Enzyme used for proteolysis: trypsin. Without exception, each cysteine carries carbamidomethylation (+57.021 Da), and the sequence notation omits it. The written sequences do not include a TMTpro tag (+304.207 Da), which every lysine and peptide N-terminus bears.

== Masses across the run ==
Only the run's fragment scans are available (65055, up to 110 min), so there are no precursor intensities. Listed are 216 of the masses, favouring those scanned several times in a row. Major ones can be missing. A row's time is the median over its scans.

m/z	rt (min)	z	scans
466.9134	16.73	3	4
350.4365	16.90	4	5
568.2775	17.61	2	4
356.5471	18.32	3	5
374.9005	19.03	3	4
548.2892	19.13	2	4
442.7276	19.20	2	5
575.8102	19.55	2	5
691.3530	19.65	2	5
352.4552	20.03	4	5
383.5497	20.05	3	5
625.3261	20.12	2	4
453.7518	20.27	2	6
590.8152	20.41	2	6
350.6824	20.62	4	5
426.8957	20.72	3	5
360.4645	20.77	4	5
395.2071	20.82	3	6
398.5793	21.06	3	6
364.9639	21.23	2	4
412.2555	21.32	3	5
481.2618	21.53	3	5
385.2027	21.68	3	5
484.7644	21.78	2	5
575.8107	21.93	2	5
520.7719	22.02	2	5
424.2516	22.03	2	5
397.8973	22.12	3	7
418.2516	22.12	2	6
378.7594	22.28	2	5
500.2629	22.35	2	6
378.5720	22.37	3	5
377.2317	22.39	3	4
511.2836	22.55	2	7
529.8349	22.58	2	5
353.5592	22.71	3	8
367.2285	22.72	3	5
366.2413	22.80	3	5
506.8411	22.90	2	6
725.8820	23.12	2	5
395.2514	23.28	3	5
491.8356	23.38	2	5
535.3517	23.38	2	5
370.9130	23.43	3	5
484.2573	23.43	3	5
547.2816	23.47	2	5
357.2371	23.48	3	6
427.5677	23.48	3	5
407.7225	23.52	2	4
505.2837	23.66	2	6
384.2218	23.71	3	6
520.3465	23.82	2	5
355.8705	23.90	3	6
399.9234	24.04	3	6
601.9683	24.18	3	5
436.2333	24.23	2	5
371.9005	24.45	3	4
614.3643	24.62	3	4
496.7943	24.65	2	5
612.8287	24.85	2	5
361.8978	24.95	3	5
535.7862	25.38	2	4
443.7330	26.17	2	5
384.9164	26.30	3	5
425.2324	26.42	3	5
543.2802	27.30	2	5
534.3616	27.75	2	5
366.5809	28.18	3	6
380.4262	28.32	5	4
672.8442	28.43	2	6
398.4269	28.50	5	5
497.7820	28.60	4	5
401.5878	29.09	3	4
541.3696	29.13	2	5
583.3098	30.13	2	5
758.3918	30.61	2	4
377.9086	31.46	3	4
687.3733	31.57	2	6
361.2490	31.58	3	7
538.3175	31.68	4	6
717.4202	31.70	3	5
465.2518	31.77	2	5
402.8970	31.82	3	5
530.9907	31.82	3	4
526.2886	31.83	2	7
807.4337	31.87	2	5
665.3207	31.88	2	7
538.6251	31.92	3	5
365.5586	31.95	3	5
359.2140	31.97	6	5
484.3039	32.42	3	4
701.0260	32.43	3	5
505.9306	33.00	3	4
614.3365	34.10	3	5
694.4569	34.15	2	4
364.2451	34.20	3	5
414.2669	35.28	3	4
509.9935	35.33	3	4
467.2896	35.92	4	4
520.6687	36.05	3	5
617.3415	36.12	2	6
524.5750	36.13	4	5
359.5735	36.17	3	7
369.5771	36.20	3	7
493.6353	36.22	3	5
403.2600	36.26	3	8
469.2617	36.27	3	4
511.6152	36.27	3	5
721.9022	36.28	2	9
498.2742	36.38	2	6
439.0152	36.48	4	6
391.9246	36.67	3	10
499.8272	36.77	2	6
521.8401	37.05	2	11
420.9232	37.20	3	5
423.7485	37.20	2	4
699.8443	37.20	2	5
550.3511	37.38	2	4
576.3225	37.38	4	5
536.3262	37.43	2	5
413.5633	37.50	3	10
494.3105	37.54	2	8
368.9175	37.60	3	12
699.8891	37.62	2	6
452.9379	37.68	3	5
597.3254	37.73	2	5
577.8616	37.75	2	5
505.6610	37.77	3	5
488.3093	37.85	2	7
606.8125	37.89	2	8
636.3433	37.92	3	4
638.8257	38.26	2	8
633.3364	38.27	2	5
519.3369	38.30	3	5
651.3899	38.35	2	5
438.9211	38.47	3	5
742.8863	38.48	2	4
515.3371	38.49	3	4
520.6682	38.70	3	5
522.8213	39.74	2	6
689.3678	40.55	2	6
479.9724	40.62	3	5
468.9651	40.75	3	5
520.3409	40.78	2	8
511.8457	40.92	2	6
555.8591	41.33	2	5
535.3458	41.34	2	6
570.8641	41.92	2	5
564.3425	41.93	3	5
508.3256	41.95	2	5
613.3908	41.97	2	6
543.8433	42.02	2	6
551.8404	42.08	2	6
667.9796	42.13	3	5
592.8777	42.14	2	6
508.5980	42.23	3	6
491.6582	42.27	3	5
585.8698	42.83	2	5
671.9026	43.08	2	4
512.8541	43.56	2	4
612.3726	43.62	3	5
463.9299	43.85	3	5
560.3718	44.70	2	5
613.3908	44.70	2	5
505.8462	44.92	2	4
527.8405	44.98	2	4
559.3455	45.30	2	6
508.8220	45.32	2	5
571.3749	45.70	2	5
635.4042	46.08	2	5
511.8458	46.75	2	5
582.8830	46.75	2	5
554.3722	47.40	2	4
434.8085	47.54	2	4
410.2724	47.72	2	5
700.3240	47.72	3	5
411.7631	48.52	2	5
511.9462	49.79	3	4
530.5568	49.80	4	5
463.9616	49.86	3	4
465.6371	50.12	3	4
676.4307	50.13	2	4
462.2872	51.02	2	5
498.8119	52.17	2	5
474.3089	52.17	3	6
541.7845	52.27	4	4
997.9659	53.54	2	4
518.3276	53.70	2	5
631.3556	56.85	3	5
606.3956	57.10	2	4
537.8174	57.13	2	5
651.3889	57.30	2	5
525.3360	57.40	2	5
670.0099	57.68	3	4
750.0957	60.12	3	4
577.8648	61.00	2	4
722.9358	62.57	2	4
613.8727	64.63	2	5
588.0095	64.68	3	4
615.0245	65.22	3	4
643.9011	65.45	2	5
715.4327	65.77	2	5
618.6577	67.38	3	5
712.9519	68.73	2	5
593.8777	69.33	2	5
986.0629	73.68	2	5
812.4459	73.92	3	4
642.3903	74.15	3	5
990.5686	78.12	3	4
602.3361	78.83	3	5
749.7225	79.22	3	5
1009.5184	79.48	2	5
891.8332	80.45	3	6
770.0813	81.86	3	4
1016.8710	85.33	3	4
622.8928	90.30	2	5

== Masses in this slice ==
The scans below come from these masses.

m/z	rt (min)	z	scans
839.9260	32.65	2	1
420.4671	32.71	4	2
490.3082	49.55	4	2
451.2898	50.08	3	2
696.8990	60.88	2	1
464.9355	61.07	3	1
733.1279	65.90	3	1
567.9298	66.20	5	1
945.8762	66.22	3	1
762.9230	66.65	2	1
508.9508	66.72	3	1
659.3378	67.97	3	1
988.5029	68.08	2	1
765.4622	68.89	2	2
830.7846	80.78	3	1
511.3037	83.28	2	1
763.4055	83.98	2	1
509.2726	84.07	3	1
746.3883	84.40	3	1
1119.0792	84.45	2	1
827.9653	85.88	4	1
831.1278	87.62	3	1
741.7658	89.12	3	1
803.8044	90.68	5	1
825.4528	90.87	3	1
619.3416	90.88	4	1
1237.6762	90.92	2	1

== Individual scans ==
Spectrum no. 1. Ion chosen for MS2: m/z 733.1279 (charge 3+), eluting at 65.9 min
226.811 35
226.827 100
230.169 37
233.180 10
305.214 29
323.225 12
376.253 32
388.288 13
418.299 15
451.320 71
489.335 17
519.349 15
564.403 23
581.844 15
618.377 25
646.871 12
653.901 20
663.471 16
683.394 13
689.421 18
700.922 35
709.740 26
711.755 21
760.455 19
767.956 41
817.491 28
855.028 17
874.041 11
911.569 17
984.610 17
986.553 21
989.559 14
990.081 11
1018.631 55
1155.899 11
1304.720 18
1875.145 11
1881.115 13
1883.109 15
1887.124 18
Plausible peptides:
1. AIEAAGGKVEVIK (99%)
Interpreted peaks:
- 451.320: y1+
- 767.956: b10++
- 376.253: b1+
- 305.214: tag ion
- 817.491: b11++
- 618.377: b3+
- 564.403: y2+
- 653.901: b8++
- 760.455: b5+
- 689.421: b4+
- 855.028: y11++
- 911.569: y12++
- 489.335: b2+
- 663.471: y3+
- 874.041: b12++

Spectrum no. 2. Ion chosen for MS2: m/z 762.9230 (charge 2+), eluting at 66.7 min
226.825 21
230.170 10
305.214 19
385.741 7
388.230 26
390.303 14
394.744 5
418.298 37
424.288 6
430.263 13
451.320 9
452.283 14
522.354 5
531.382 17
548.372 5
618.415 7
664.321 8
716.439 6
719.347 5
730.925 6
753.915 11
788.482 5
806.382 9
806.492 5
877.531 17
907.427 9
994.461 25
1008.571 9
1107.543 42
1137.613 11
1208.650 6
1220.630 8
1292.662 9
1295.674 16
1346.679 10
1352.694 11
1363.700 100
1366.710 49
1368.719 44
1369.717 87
Plausible peptides:
1. LLSTSAMEAAAR (99%)
Interpreted peaks:
- 1107.543: y11+
- 418.298: b1+
- 388.230: y4+
- 994.461: y10+
- 305.214: tag ion
- 877.531: b6+
- 531.382: b2+
- 390.303: a1+
- 753.915: p-H2O++
- 1137.613: b8+
- 907.427: y9+
- 1008.571: b7+
- 806.382: y8+
- 618.415: b3+
- 1208.650: b9+
- 806.492: b5+
- 719.347: y7+
- 788.482: b5-H2O+

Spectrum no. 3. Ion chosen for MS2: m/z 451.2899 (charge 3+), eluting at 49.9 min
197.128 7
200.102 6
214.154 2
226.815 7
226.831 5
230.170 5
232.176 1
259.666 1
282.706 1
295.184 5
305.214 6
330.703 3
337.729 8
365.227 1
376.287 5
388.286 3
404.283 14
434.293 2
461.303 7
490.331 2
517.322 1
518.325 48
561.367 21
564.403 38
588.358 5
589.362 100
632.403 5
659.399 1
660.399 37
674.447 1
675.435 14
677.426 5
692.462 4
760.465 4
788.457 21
Plausible peptides:
1. VGGAAQIK (99%)
Interpreted peaks:
- 589.362: b4+
- 518.325: b3+
- 564.403: y2+
- 660.399: b5+
- 561.367: a4+
- 788.457: b6+
- 404.283: b1+
- 675.435: y3-NH3+
- 461.303: b2+
- 305.214: tag ion
- 200.102: int AQ
- 632.403: a5+
- 376.287: a1+
- 760.465: a6+
- 692.462: y3+
- 490.331: a3+
- 434.293: y1-NH3+
- 282.706: y2++
- 674.447: y3-H2O+

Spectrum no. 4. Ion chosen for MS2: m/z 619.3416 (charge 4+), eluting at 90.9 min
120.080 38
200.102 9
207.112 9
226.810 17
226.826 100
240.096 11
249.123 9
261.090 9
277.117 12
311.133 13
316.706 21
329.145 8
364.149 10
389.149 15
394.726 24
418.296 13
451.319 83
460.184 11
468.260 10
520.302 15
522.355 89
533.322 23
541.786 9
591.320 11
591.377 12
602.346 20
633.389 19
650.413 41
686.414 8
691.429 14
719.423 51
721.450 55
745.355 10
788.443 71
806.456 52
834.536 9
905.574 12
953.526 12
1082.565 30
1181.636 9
Plausible peptides:
1. IDSVSFEVMEQALAQAK (99%)
Interpreted peaks:
- 522.355: y2+
- 451.319: y1+
- 788.443: b5-H2O+
- 721.450: y4+
- 806.456: b5+
- 719.423: b4+
- 650.413: y3+
- 120.080: imm F
- 1082.565: b7+
- 533.322: b2+
- 602.346: b3-H2O+
- 633.389: y3-NH3+
- 389.149: int MEQ
- 691.429: a4+
- 311.133: int EQA-H2O
- 418.296: b1+
- 277.117: int FE
- 953.526: b6+
- 905.574: y6+
- 460.184: int MEQA
- 364.149: int SFE
- 834.536: y5+
- 261.090: int ME
- 200.102: int QA
- 249.123: int FE-CO
- 1181.636: b8+
- 329.145: int EQA

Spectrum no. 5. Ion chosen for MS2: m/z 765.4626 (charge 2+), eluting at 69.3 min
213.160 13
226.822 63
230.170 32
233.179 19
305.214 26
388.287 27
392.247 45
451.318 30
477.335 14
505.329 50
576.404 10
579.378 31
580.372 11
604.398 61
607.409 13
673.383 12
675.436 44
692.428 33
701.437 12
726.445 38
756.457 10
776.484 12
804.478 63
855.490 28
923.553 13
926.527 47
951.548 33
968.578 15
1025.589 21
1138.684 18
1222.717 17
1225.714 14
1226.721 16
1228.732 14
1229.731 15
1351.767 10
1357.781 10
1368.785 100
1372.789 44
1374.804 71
Plausible peptides:
1. SIVAEFKQ (99%)
Interpreted peaks:
- 804.478: b5+
- 604.398: b3+
- 505.329: b2+
- 926.527: y5+
- 392.247: b1+
- 675.436: b4+
- 726.445: y3+
- 951.548: b6+
- 692.428: b7++
- 579.378: y2+
- 855.490: y4+
- 305.214: tag ion
- 1025.589: y6+
- 1138.684: y7+
- 477.335: a2+
- 923.553: a6+
- 213.160: int IV
- 776.484: a5+
- 756.457: p-H2O++
- 576.404: a3+

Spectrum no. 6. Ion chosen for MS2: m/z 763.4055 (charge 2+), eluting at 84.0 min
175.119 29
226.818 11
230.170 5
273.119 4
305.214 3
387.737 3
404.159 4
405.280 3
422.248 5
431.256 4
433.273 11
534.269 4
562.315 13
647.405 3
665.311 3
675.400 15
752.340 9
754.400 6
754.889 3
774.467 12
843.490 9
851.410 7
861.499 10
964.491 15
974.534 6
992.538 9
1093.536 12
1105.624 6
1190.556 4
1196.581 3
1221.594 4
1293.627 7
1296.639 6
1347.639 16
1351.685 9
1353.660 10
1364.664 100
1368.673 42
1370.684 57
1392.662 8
Plausible peptides:
1. QELVSMLMDR (99%)
Interpreted peaks:
- 175.119: y1+
- 675.400: b3+
- 964.491: y8+
- 562.315: b2+
- 774.467: b4+
- 1093.536: y9+
- 433.273: b1+
- 861.499: b5+
- 992.538: b6+
- 1351.685: b9+
- 752.340: y6+
- 843.490: b5-H2O+
- 851.410: y7+
- 974.534: b6-H2O+
- 1105.624: b7+
- 754.400: p-H2O++
- 273.119: y2-NH3+
- 404.159: y3-NH3+
- 534.269: y4+
- 405.280: a1+
- 305.214: tag ion
- 665.311: y5+
- 754.889: p-NH3++
- 647.405: a3+

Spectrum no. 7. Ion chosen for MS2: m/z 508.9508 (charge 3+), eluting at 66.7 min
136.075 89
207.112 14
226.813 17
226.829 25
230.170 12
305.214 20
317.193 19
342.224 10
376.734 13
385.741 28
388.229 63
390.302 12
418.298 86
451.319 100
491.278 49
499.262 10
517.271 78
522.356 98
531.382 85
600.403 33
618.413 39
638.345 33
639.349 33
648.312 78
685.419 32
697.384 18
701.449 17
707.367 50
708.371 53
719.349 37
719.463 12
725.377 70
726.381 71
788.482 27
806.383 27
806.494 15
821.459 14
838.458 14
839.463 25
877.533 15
Same neutral mass as scan 2, at another charge and at about the same time. Shared peaks include scan 2's b1+, b2+, b3+, b5+, b6+, y4+, y7+ and y8+.
Plausible peptides:
1. LLSTSAMEAAAR (99%)
Interpreted peaks:
- 418.298: b1+
- 531.382: b2+
- 517.271: y5+
- 648.312: y6+
- 388.229: y4+
- 618.413: b3+
- 719.349: y7+
- 600.403: b3-H2O+
- 788.482: b5-H2O+
- 806.383: y8+
- 305.214: tag ion
- 317.193: y3+
- 701.449: b4-H2O+
- 877.533: b6+
- 806.494: b5+
- 719.463: b4+
- 390.302: a1+
- 499.262: y5-H2O+
Further peaks fit a co-eluting peptide: GEFSIYAK (3+, m/z 508.30): y1+ 451.319, b2+ 491.278, y2+ 522.356, b3+ 638.345, y3+ 685.419, b4+ 725.377, b5+ 838.458

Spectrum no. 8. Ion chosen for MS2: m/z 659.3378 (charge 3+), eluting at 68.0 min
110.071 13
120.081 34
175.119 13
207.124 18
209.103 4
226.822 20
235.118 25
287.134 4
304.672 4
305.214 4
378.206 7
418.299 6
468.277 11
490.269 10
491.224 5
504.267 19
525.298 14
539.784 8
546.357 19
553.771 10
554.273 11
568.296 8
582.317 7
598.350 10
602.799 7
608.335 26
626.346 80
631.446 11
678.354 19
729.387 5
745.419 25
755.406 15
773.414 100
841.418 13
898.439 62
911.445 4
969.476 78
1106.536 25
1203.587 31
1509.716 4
Plausible peptides:
1. YGTFPHAGYGLGFER (99%)
Interpreted peaks:
- 773.414: b4+
- 626.346: b3+
- 969.476: y9+
- 898.439: y8+
- 120.081: imm F
- 1203.587: y11+
- 608.335: b3-H2O+
- 745.419: a4+
- 1106.536: y10+
- 235.118: int PH
- 678.354: y6+
- 504.267: b6++
- 207.124: int PH-CO
- 755.406: b4-H2O+
- 525.298: b2+
- 175.119: y1+
- 110.071: imm H
- 841.418: y7+
- 468.277: b1+
- 554.273: y10++ iso1
- 598.350: a3+
- 553.771: y10++
- 568.296: b8++
- 539.784: b7++
- 491.224: y4-NH3+
- 287.134: y2-NH3+
- 209.103: int HA
- 305.214: tag ion

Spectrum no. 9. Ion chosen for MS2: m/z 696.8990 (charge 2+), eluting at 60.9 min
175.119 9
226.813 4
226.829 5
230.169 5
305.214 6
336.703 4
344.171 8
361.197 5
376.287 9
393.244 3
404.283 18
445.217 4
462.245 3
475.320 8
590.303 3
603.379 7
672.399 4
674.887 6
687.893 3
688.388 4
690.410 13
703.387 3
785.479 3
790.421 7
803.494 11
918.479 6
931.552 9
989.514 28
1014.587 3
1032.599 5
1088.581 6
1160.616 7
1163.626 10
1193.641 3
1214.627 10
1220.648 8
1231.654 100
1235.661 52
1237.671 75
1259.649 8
Plausible peptides:
1. VAQSLQTWR (99%)
Interpreted peaks:
- 989.514: y8+
- 404.283: b1+
- 690.410: b4+
- 803.494: b5+
- 931.552: b6+
- 376.287: a1+
- 175.119: y1+
- 475.320: b2+
- 344.171: y2-NH3+
- 603.379: b3+
- 790.421: y6+
- 918.479: y7+
- 305.214: tag ion
- 361.197: y2+
- 1032.599: b7+
- 672.399: b4-H2O+
- 688.388: p-NH3++
- 445.217: y3-NH3+
- 703.387: y5+
- 462.245: y3+
- 590.303: y4+
- 1014.587: b7-H2O+
- 785.479: b5-H2O+
- 687.893: p-H2O++

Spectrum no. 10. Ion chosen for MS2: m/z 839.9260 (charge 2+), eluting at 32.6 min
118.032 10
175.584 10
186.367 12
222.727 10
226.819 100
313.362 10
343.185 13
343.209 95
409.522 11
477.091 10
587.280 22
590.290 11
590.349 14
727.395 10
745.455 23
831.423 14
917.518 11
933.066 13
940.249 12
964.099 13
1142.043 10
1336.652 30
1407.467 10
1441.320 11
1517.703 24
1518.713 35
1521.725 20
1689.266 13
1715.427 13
Plausible peptides:
1. EGVHLHDEDPAR (90%)
Interpreted peaks:
- 343.209: y3+
- 1336.652: b9+
- 587.280: y5+
- 590.349: b3+
- 831.423: p-NH3++

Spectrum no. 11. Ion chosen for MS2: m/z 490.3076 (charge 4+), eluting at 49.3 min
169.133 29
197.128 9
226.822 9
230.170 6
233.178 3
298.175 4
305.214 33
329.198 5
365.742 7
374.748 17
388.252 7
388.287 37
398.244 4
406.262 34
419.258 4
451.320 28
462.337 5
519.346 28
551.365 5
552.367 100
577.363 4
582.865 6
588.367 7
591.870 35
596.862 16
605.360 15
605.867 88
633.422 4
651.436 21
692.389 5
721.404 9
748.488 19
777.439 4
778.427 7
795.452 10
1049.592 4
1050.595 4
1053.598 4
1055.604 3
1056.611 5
Plausible peptides:
1. TLSN[+0.9840]GKPVTK (99%)
Interpreted peaks:
- 552.367: y2+
- 605.867: b6++
- 406.262: b1+
- 305.214: tag ion
- 169.133: int PV-CO
- 451.320: y1+
- 519.346: b2+
- 651.436: y3+
- 748.488: y4+
- 374.748: y4++
- 596.862: b6-H2O++
- 605.360: int N[+0.9840]GK
- 197.128: int PV
- 721.404: b4+
- 588.367: b3-H2O+
- 365.742: y4-H2O++
- 778.427: b5+
- 692.389: int SN[+0.9840]GK
- 298.175: int PVT
- 633.422: y3-H2O+

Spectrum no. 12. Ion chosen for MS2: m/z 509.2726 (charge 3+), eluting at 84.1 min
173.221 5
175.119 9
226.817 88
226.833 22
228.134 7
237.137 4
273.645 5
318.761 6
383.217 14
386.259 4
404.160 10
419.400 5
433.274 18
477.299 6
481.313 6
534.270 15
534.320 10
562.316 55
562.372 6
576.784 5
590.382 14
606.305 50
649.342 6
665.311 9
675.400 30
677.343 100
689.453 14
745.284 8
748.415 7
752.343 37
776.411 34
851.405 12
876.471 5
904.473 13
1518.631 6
Same neutral mass as scan 6, in a different charge state and at about the same time. Shared peaks include scan 6's b1+, b2+, b3+, y1+, y4+, y5+, y6+ and y7+.
Plausible peptides:
1. QELVSMLMDR (99%)
Interpreted peaks:
- 562.316: b2+
- 752.343: y6+
- 675.400: b3+
- 433.274: b1+
- 534.270: y4+
- 851.405: y7+
- 404.160: y3-NH3+
- 534.320: a2+
- 175.119: y1+
- 665.311: y5+

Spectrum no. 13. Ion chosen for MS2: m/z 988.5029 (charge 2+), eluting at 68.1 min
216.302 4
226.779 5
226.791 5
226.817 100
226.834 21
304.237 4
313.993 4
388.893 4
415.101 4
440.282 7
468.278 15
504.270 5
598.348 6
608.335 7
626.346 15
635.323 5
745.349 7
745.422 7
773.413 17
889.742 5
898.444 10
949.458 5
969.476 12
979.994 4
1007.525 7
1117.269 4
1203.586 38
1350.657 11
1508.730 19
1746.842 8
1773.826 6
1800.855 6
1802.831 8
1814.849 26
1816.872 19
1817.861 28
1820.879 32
The same neutral mass as scan 8, at another charge and at about the same time. Shared peaks include that scan's b1+, b3+, b4+, y8+, y9+ and y11+.
Plausible peptides:
1. YGTFPHAGYGLGFER (90%)
Interpreted peaks:
- 1203.586: y11+
- 1508.730: y14+
- 773.413: b4+
- 468.278: b1+
- 626.346: b3+
- 969.476: y9+
- 1350.657: y12+
- 898.444: y8+
- 1007.525: b6+
- 745.422: a4+
- 440.282: a1+
- 608.335: b3-H2O+
- 598.348: a3+
- 979.994: p-NH3++

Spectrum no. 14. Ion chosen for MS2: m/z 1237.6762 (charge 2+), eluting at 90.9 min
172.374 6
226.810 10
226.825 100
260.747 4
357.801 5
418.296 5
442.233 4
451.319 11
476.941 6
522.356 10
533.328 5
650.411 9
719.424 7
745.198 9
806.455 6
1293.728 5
Same neutral mass as scan 4, at another charge and at about the same time. Shared peaks include that scan's b1+, b2+, b4+, b5+, y1+, y2+ and y3+.
Plausible peptides:
1. IDSVSFEVMEQALAQAK (99%)
Interpreted peaks:
- 451.319: y1+
- 522.356: y2+
- 650.411: y3+
- 719.424: b4+
- 806.455: b5+
- 1293.728: y9+
- 533.328: b2+
- 418.296: b1+

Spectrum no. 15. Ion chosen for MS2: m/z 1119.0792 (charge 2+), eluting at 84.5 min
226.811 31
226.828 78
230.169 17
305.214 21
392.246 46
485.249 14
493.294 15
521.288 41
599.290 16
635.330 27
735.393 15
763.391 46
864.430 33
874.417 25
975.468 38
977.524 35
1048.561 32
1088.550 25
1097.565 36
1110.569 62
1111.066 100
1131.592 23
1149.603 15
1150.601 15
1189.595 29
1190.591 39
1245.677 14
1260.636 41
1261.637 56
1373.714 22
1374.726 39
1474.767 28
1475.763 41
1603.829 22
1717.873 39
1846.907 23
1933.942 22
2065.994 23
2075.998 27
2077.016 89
Plausible peptides:
1. SENQTLATITFQNYFR (99%)
Interpreted peaks:
- 1111.066: p-NH3++ iso1
- 1110.569: p-NH3++
- 1261.637: y10+ iso1
- 392.246: b1+
- 763.391: b4+
- 1260.636: y10+
- 521.288: b2+
- 1475.763: y12+ iso1
- 1190.591: y9+ iso1
- 975.468: y7+
- 977.524: b6+
- 864.430: b5+
- 1048.561: b7+
- 1189.595: y9+
- 1474.767: y12+
- 635.330: b3+
- 1088.550: y8+
- 874.417: y6+
- 1131.592: b8-H2O+
- 1373.714: y11+
- 305.214: tag ion
- 599.290: y4+
- 1150.601: b8+ iso1
- 735.393: a4+
- 493.294: a2+
- 1149.603: b8+
- 485.249: y3+
- 1245.677: b9-NH3+

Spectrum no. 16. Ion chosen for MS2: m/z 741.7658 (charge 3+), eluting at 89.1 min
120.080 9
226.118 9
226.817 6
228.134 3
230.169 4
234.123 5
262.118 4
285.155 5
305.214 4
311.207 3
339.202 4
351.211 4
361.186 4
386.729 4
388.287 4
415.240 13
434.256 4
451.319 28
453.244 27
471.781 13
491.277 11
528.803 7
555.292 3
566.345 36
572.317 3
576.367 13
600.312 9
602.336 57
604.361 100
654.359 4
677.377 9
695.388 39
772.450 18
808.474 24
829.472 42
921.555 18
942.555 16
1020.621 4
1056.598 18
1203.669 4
Plausible peptides:
1. EGIPAGLNFVLLEDK (99%)
Interpreted peaks:
- 604.361: b3+
- 829.472: b6+
- 695.388: y3+
- 566.345: y2+
- 451.319: y1+
- 453.244: int PAGLN
- 808.474: y4+
- 921.555: y5+
- 772.450: b5+
- 1056.598: b8+
- 942.555: b7+
- 576.367: a3+
- 491.277: b2+
- 600.312: int PAGLNF
- 120.080: imm F
- 677.377: y3-H2O+
- 226.118: int PAG
- 285.155: int GLN
- 234.123: int NF-CO
- 1203.669: b9+
- 1020.621: y6+
- 339.202: int GIPA
- 305.214: tag ion
- 434.256: b1+
- 262.118: int NF
- 361.186: int NFV
- 228.134: int LN

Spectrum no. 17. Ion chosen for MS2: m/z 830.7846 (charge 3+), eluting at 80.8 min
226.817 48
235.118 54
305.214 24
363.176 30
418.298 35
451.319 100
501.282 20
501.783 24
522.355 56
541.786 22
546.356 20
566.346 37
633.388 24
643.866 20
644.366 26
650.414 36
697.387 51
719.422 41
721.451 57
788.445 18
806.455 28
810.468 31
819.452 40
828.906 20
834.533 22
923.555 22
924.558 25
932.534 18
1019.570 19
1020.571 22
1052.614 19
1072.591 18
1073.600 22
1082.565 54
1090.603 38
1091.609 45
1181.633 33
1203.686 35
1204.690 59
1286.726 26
Against scan 14, the neutral mass is about 15.99 Da heavier. Shared peaks include scan 14's b1+, b4+, b5+, y1+, y2+ and y3+.
Plausible peptides:
1. IDSVSFEVM[+15.9949]EQALAQAK (99%)
Interpreted peaks:
- 451.319: y1+
- 721.451: y4+
- 522.355: y2+
- 1082.565: b7+
- 719.422: b4+
- 650.414: y3+
- 418.298: b1+
- 1181.633: b8+
- 806.455: b5+
- 305.214: tag ion
- 633.388: y3-NH3+
- 834.533: y5+
- 788.445: b5-H2O+
Further peaks fit a co-eluting peptide: IQSGELSAIPHQLIMDK (3+, m/z 830.14): b2+ 546.356, y2+ 566.346, y3+ 697.387, y4+ 810.468, b5+ 819.452, y5+ 923.555, b6+ 932.534, b7+ 1019.570, b8+ 1090.603, b9+ 1203.686

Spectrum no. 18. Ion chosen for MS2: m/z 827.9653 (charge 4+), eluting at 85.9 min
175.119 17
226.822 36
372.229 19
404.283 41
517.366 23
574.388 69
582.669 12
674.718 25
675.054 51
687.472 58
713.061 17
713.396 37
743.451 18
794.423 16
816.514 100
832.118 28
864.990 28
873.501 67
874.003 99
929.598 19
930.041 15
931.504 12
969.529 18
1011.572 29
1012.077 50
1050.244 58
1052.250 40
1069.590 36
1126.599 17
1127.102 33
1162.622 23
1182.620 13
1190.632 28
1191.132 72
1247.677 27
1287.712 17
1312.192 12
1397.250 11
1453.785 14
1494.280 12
Plausible peptides:
1. VLGLELGADDYLPKPFNDRELVAR (99%)
Interpreted peaks:
- 816.514: b5+
- 874.003: y12++ iso1
- 1191.132: y18++ iso1
- 574.388: b3+
- 873.501: y12++
- 687.472: b4+
- 675.054: y14+++ iso1
- 1012.077: y14++ iso1
- 404.283: b1+
- 713.396: y15+++ iso1
- 1127.102: y16++ iso1
- 1011.572: y14++
- 864.990: y12-NH3++
- 1190.632: y18++
- 674.718: y14+++
- 517.366: b2+
- 372.229: y6++
- 929.598: b6+
- 743.451: y6+
- 1287.712: b10+
- 1126.599: y16++
- 713.061: y15+++
- 175.119: y1+
- 930.041: y13++
- 582.669: y12+++
- 931.504: y22+++

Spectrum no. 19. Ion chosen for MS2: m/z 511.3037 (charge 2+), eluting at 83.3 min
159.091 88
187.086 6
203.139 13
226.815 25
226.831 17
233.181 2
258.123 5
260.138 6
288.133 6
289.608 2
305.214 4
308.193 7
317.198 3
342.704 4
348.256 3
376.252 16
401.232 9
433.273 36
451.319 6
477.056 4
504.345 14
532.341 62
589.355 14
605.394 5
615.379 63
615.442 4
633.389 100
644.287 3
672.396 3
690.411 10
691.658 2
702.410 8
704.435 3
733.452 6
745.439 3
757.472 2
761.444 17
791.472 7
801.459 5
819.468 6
Plausible peptides:
1. AGVTWAL (90%)
Interpreted peaks:
- 633.389: b4+
- 159.091: imm W
- 615.379: b4-H2O+
- 532.341: b3+
- 433.273: b2+
- 376.252: b1+
- 504.345: a3+
- 203.139: y2+
- 791.472: a5+
- 260.138: int TW-CO
- 288.133: int TW
- 819.468: b5+
- 605.394: a4+
- 801.459: b5-H2O+
- 258.123: int WA
- 305.214: tag ion
- 348.256: a1+

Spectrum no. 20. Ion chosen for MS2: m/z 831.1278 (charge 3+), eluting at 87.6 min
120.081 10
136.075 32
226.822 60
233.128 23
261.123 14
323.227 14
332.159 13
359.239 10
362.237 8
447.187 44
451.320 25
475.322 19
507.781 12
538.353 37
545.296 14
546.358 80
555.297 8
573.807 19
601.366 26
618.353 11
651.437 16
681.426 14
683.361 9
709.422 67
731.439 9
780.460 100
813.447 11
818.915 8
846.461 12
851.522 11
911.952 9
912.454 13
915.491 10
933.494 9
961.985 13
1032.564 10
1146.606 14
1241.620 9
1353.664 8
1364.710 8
Plausible peptides:
1. QGQLDSVGGFAYLAELSK (98%)
Interpreted peaks:
- 538.353: y2+
- 136.075: imm Y
- 451.320: y1+
- 651.437: y3+
- 1146.606: b9+
- 846.461: b5+
- 851.522: y5+
- 618.353: b3+
- 120.081: imm F
- 1032.564: b7+
- 915.491: b6-H2O+
- 731.439: b4+
- 933.494: b6+
- 1364.710: b11+

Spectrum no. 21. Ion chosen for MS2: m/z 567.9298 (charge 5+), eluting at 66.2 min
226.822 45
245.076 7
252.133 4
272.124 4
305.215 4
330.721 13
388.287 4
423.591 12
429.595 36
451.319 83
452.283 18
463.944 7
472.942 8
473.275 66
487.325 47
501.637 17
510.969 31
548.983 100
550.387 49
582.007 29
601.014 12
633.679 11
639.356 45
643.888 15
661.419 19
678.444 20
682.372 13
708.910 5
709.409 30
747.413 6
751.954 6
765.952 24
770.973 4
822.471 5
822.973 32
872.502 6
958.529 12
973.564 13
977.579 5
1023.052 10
Plausible peptides:
1. VKHPSEMLNVGDEIQVK (99%)
Interpreted peaks:
- 548.983: b9+++
- 451.319: y1+
- 473.275: b7+++
- 550.387: y2+
- 487.325: b3++
- 639.356: b12+++
- 429.595: b6+++
- 822.973: b9++
- 510.969: b8+++
- 709.409: b7++
- 582.007: b10+++
- 765.952: b8++
- 678.444: y3+
- 661.419: y3-NH3+
- 643.888: b6++
- 682.372: b13+++
- 958.529: b12++
- 601.014: b11+++
- 1023.052: b13++
- 245.076: int DE
- 872.502: b10++
- 272.124: int VGD
- 305.215: tag ion

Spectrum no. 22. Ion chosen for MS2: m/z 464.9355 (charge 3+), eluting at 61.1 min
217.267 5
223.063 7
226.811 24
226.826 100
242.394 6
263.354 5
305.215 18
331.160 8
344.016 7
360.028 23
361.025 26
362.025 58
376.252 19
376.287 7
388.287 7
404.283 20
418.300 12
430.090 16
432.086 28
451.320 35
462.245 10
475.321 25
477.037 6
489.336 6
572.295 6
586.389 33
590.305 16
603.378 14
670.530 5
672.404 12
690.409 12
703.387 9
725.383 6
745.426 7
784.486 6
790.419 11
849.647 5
The same neutral mass as scan 9, in a different charge state and at about the same time. Recurring here: scan 9's b1+, b2+, b3+, b4+, y3+, y4+, y5+ and y6+.
Plausible peptides:
1. VAQSLQTWR (99%)
Interpreted peaks:
- 475.321: b2+
- 404.283: b1+
- 305.215: tag ion
- 590.305: y4+
- 603.378: b3+
- 690.409: b4+
- 672.404: b4-H2O+
- 790.419: y6+
- 462.245: y3+
- 703.387: y5+
- 376.287: a1+
- 572.295: y4-H2O+

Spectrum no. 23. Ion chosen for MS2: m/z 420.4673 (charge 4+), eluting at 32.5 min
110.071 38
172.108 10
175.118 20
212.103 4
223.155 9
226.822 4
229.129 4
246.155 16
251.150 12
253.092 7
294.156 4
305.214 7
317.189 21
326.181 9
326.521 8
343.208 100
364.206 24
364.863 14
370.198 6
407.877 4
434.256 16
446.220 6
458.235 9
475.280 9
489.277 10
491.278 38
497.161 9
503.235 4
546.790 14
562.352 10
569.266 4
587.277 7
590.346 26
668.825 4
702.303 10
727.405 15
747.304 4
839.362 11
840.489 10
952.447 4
Same neutral mass as scan 10, in a different charge state and at about the same time. Shared peaks include that scan's b3+, y3+ and y5+.
Plausible peptides:
1. EGVHLHDEDPAR (99%)
Interpreted peaks:
- 343.208: y3+
- 491.278: b2+
- 110.071: imm H
- 590.346: b3+
- 364.206: b4++
- 175.118: y1+
- 434.256: b1+
- 246.155: y2+
- 727.405: b4+
- 364.863: b7+++
- 546.790: b7++
- 251.150: int HL
- 839.362: y7+
- 840.489: b5+
- 702.303: y6+
- 562.352: a3+
- 489.277: b6++
- 172.108: y3++
- 497.161: int HDED
- 326.181: y3-NH3+
- 458.235: y4+
- 223.155: int HL-CO
- 326.521: b6+++
- 305.214: tag ion
- 587.277: y5+
- 253.092: int HD
- 446.220: b9+++
- 503.235: int HLHD
- 569.266: y5-H2O+
- 952.447: y8+
- 668.825: b9++
- 294.156: int GVH
- 407.877: b8+++
- 229.129: y2-NH3+

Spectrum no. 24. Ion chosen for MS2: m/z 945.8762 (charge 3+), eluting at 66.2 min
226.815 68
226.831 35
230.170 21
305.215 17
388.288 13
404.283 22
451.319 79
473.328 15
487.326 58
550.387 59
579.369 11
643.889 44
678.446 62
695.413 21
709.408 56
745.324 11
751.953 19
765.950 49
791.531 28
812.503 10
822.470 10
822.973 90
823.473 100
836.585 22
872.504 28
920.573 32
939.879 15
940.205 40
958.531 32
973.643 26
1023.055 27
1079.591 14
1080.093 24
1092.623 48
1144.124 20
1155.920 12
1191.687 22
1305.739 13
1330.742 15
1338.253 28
The same neutral mass as scan 21, in a different charge state and at about the same time. Recurring here: scan 21's b8++, b9++, b10++, b12++, b13++, y1+, y2+ and y3+.
Plausible peptides:
1. VKHPSEMLNVGDEIQVK (99%)
Interpreted peaks:
- 823.473: b9++ iso1
- 822.973: b9++
- 451.319: y1+
- 678.446: y3+
- 550.387: y2+
- 487.326: b3++
- 709.408: b7++
- 765.950: b8++
- 1092.623: y7+
- 643.889: b6++
- 940.205: p-NH3+++
- 920.573: y5+
- 958.531: b12++
- 791.531: y4+
- 872.504: b10++
- 1023.055: b13++
- 973.643: b3+
- 1080.093: b14++ iso1
- 404.283: b1+
- 836.585: b2+
- 1191.687: y8+
- 305.215: tag ion
- 939.879: p-H2O+++
- 1079.591: b14++
- 1305.739: y9+
- 579.369: b5++

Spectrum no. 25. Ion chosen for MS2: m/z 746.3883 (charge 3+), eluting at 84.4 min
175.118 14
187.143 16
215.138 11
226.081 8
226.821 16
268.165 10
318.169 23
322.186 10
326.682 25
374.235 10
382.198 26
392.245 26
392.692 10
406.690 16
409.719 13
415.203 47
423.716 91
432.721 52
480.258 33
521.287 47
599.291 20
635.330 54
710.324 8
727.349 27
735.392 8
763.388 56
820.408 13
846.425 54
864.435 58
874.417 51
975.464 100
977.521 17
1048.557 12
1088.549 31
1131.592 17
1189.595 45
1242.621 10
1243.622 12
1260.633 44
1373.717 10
The same neutral mass as scan 15, at another charge and at about the same time. Shared peaks include scan 15's b7+, y4+, y6+, y7+, y8+, y9+, y10+ and y11+.
Plausible peptides:
1. SENQTLATITFQNYFR (99%)
Interpreted peaks:
- 975.464: y7+
- 864.435: b5+
- 763.388: b4+
- 635.330: b3+
- 846.425: b5-H2O+
- 874.417: y6+
- 521.287: b2+
- 1189.595: y9+
- 1260.633: y10+
- 1088.549: y8+
- 727.349: y5+
- 392.245: b1+
- 599.291: y4+
- 977.521: b6+
- 1131.592: b8-H2O+
- 187.143: int TL-CO
- 175.118: y1+
- 1048.557: b7+
- 1243.622: y10-H2O+ iso1
- 215.138: int TL
- 322.186: y2+
- 1242.621: y10-H2O+
- 1373.717: y11+
- 735.392: a4+
- 710.324: y5-NH3+

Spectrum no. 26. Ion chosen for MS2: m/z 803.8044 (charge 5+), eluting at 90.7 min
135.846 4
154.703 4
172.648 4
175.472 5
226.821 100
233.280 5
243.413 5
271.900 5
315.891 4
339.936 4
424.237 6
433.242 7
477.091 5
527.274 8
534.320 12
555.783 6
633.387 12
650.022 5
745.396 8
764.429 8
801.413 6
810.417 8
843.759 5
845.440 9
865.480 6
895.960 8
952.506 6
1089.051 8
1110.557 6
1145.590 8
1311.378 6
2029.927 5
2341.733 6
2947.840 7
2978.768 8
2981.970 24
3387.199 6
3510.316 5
Plausible peptides:
1. TQVMTMGGMVEQQLSDAITAMHNQDSDLAKR (90%)
Interpreted peaks:
- 226.821: y3+++
- 633.387: b3+
- 534.320: b2+
- 845.440: y12++
- 895.960: y13++
- 764.429: b4+
- 1089.051: y17++
- 1145.590: y18++
- 801.413: y11-NH3++
- 1110.557: b8+
- 865.480: b5+
- 952.506: y14++

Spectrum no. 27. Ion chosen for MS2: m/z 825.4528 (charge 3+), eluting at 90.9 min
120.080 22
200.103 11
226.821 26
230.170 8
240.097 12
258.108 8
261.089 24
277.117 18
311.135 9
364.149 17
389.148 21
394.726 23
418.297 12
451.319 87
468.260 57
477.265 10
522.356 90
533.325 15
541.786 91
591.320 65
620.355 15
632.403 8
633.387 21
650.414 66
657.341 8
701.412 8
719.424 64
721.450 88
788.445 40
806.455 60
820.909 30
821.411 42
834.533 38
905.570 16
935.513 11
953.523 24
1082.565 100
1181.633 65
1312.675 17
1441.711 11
Same neutral mass as scan 4, at another charge and at about the same time. The peaks in common include scan 4's b7+, b8+, y1+, y2+, y3+, y4+, y5+ and y6+.
Plausible peptides:
1. IDSVSFEVMEQALAQAK (99%)
Interpreted peaks:
- 1082.565: b7+
- 522.356: y2+
- 721.450: y4+
- 451.319: y1+
- 650.414: y3+
- 1181.633: b8+
- 719.424: b4+
- 806.455: b5+
- 788.445: b5-H2O+
- 834.533: y5+
- 261.089: int ME
- 953.523: b6+
- 120.080: imm F
- 389.148: int MEQ
- 633.387: y3-NH3+
- 277.117: int FE
- 364.149: int SFE
- 1312.675: b9+
- 905.570: y6+
- 620.355: b3+
- 533.325: b2+
- 240.097: int EQ-H2O
- 418.297: b1+
- 1441.711: b10+
- 935.513: b6-H2O+
- 200.103: int QA
- 701.412: b4-H2O+
- 258.108: int EQ
- 632.403: y3-H2O+

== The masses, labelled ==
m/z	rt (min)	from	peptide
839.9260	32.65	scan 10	EGVHLHDEDPAR
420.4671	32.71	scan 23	EGVHLHDEDPAR
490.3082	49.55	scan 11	TLSN[+0.9840]GKPVTK
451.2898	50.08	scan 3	VGGAAQIK
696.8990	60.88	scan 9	VAQSLQTWR
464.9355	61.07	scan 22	VAQSLQTWR
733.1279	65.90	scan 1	AIEAAGGKVEVIK
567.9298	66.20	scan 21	VKHPSEMLNVGDEIQVK
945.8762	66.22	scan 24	VKHPSEMLNVGDEIQVK
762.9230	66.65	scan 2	LLSTSAMEAAAR
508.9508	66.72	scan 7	LLSTSAMEAAAR
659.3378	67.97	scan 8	YGTFPHAGYGLGFER
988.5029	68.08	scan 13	YGTFPHAGYGLGFER
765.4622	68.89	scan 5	SIVAEFKQ
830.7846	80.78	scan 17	IDSVSFEVM[+15.9949]EQALAQAK
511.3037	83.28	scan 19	AGVTWAL
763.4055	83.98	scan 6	QELVSMLMDR
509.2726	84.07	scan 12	QELVSMLMDR
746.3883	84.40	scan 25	SENQTLATITFQNYFR
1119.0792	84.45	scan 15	SENQTLATITFQNYFR
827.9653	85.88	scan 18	VLGLELGADDYLPKPFNDRELVAR
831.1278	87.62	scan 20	QGQLDSVGGFAYLAELSK
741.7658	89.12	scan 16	EGIPAGLNFVLLEDK
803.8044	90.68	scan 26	TQVMTMGGMVEQQLSDAITAMHNQDSDLAKR
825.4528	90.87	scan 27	IDSVSFEVMEQALAQAK
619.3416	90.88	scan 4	IDSVSFEVMEQALAQAK
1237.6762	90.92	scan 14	IDSVSFEVMEQALAQAK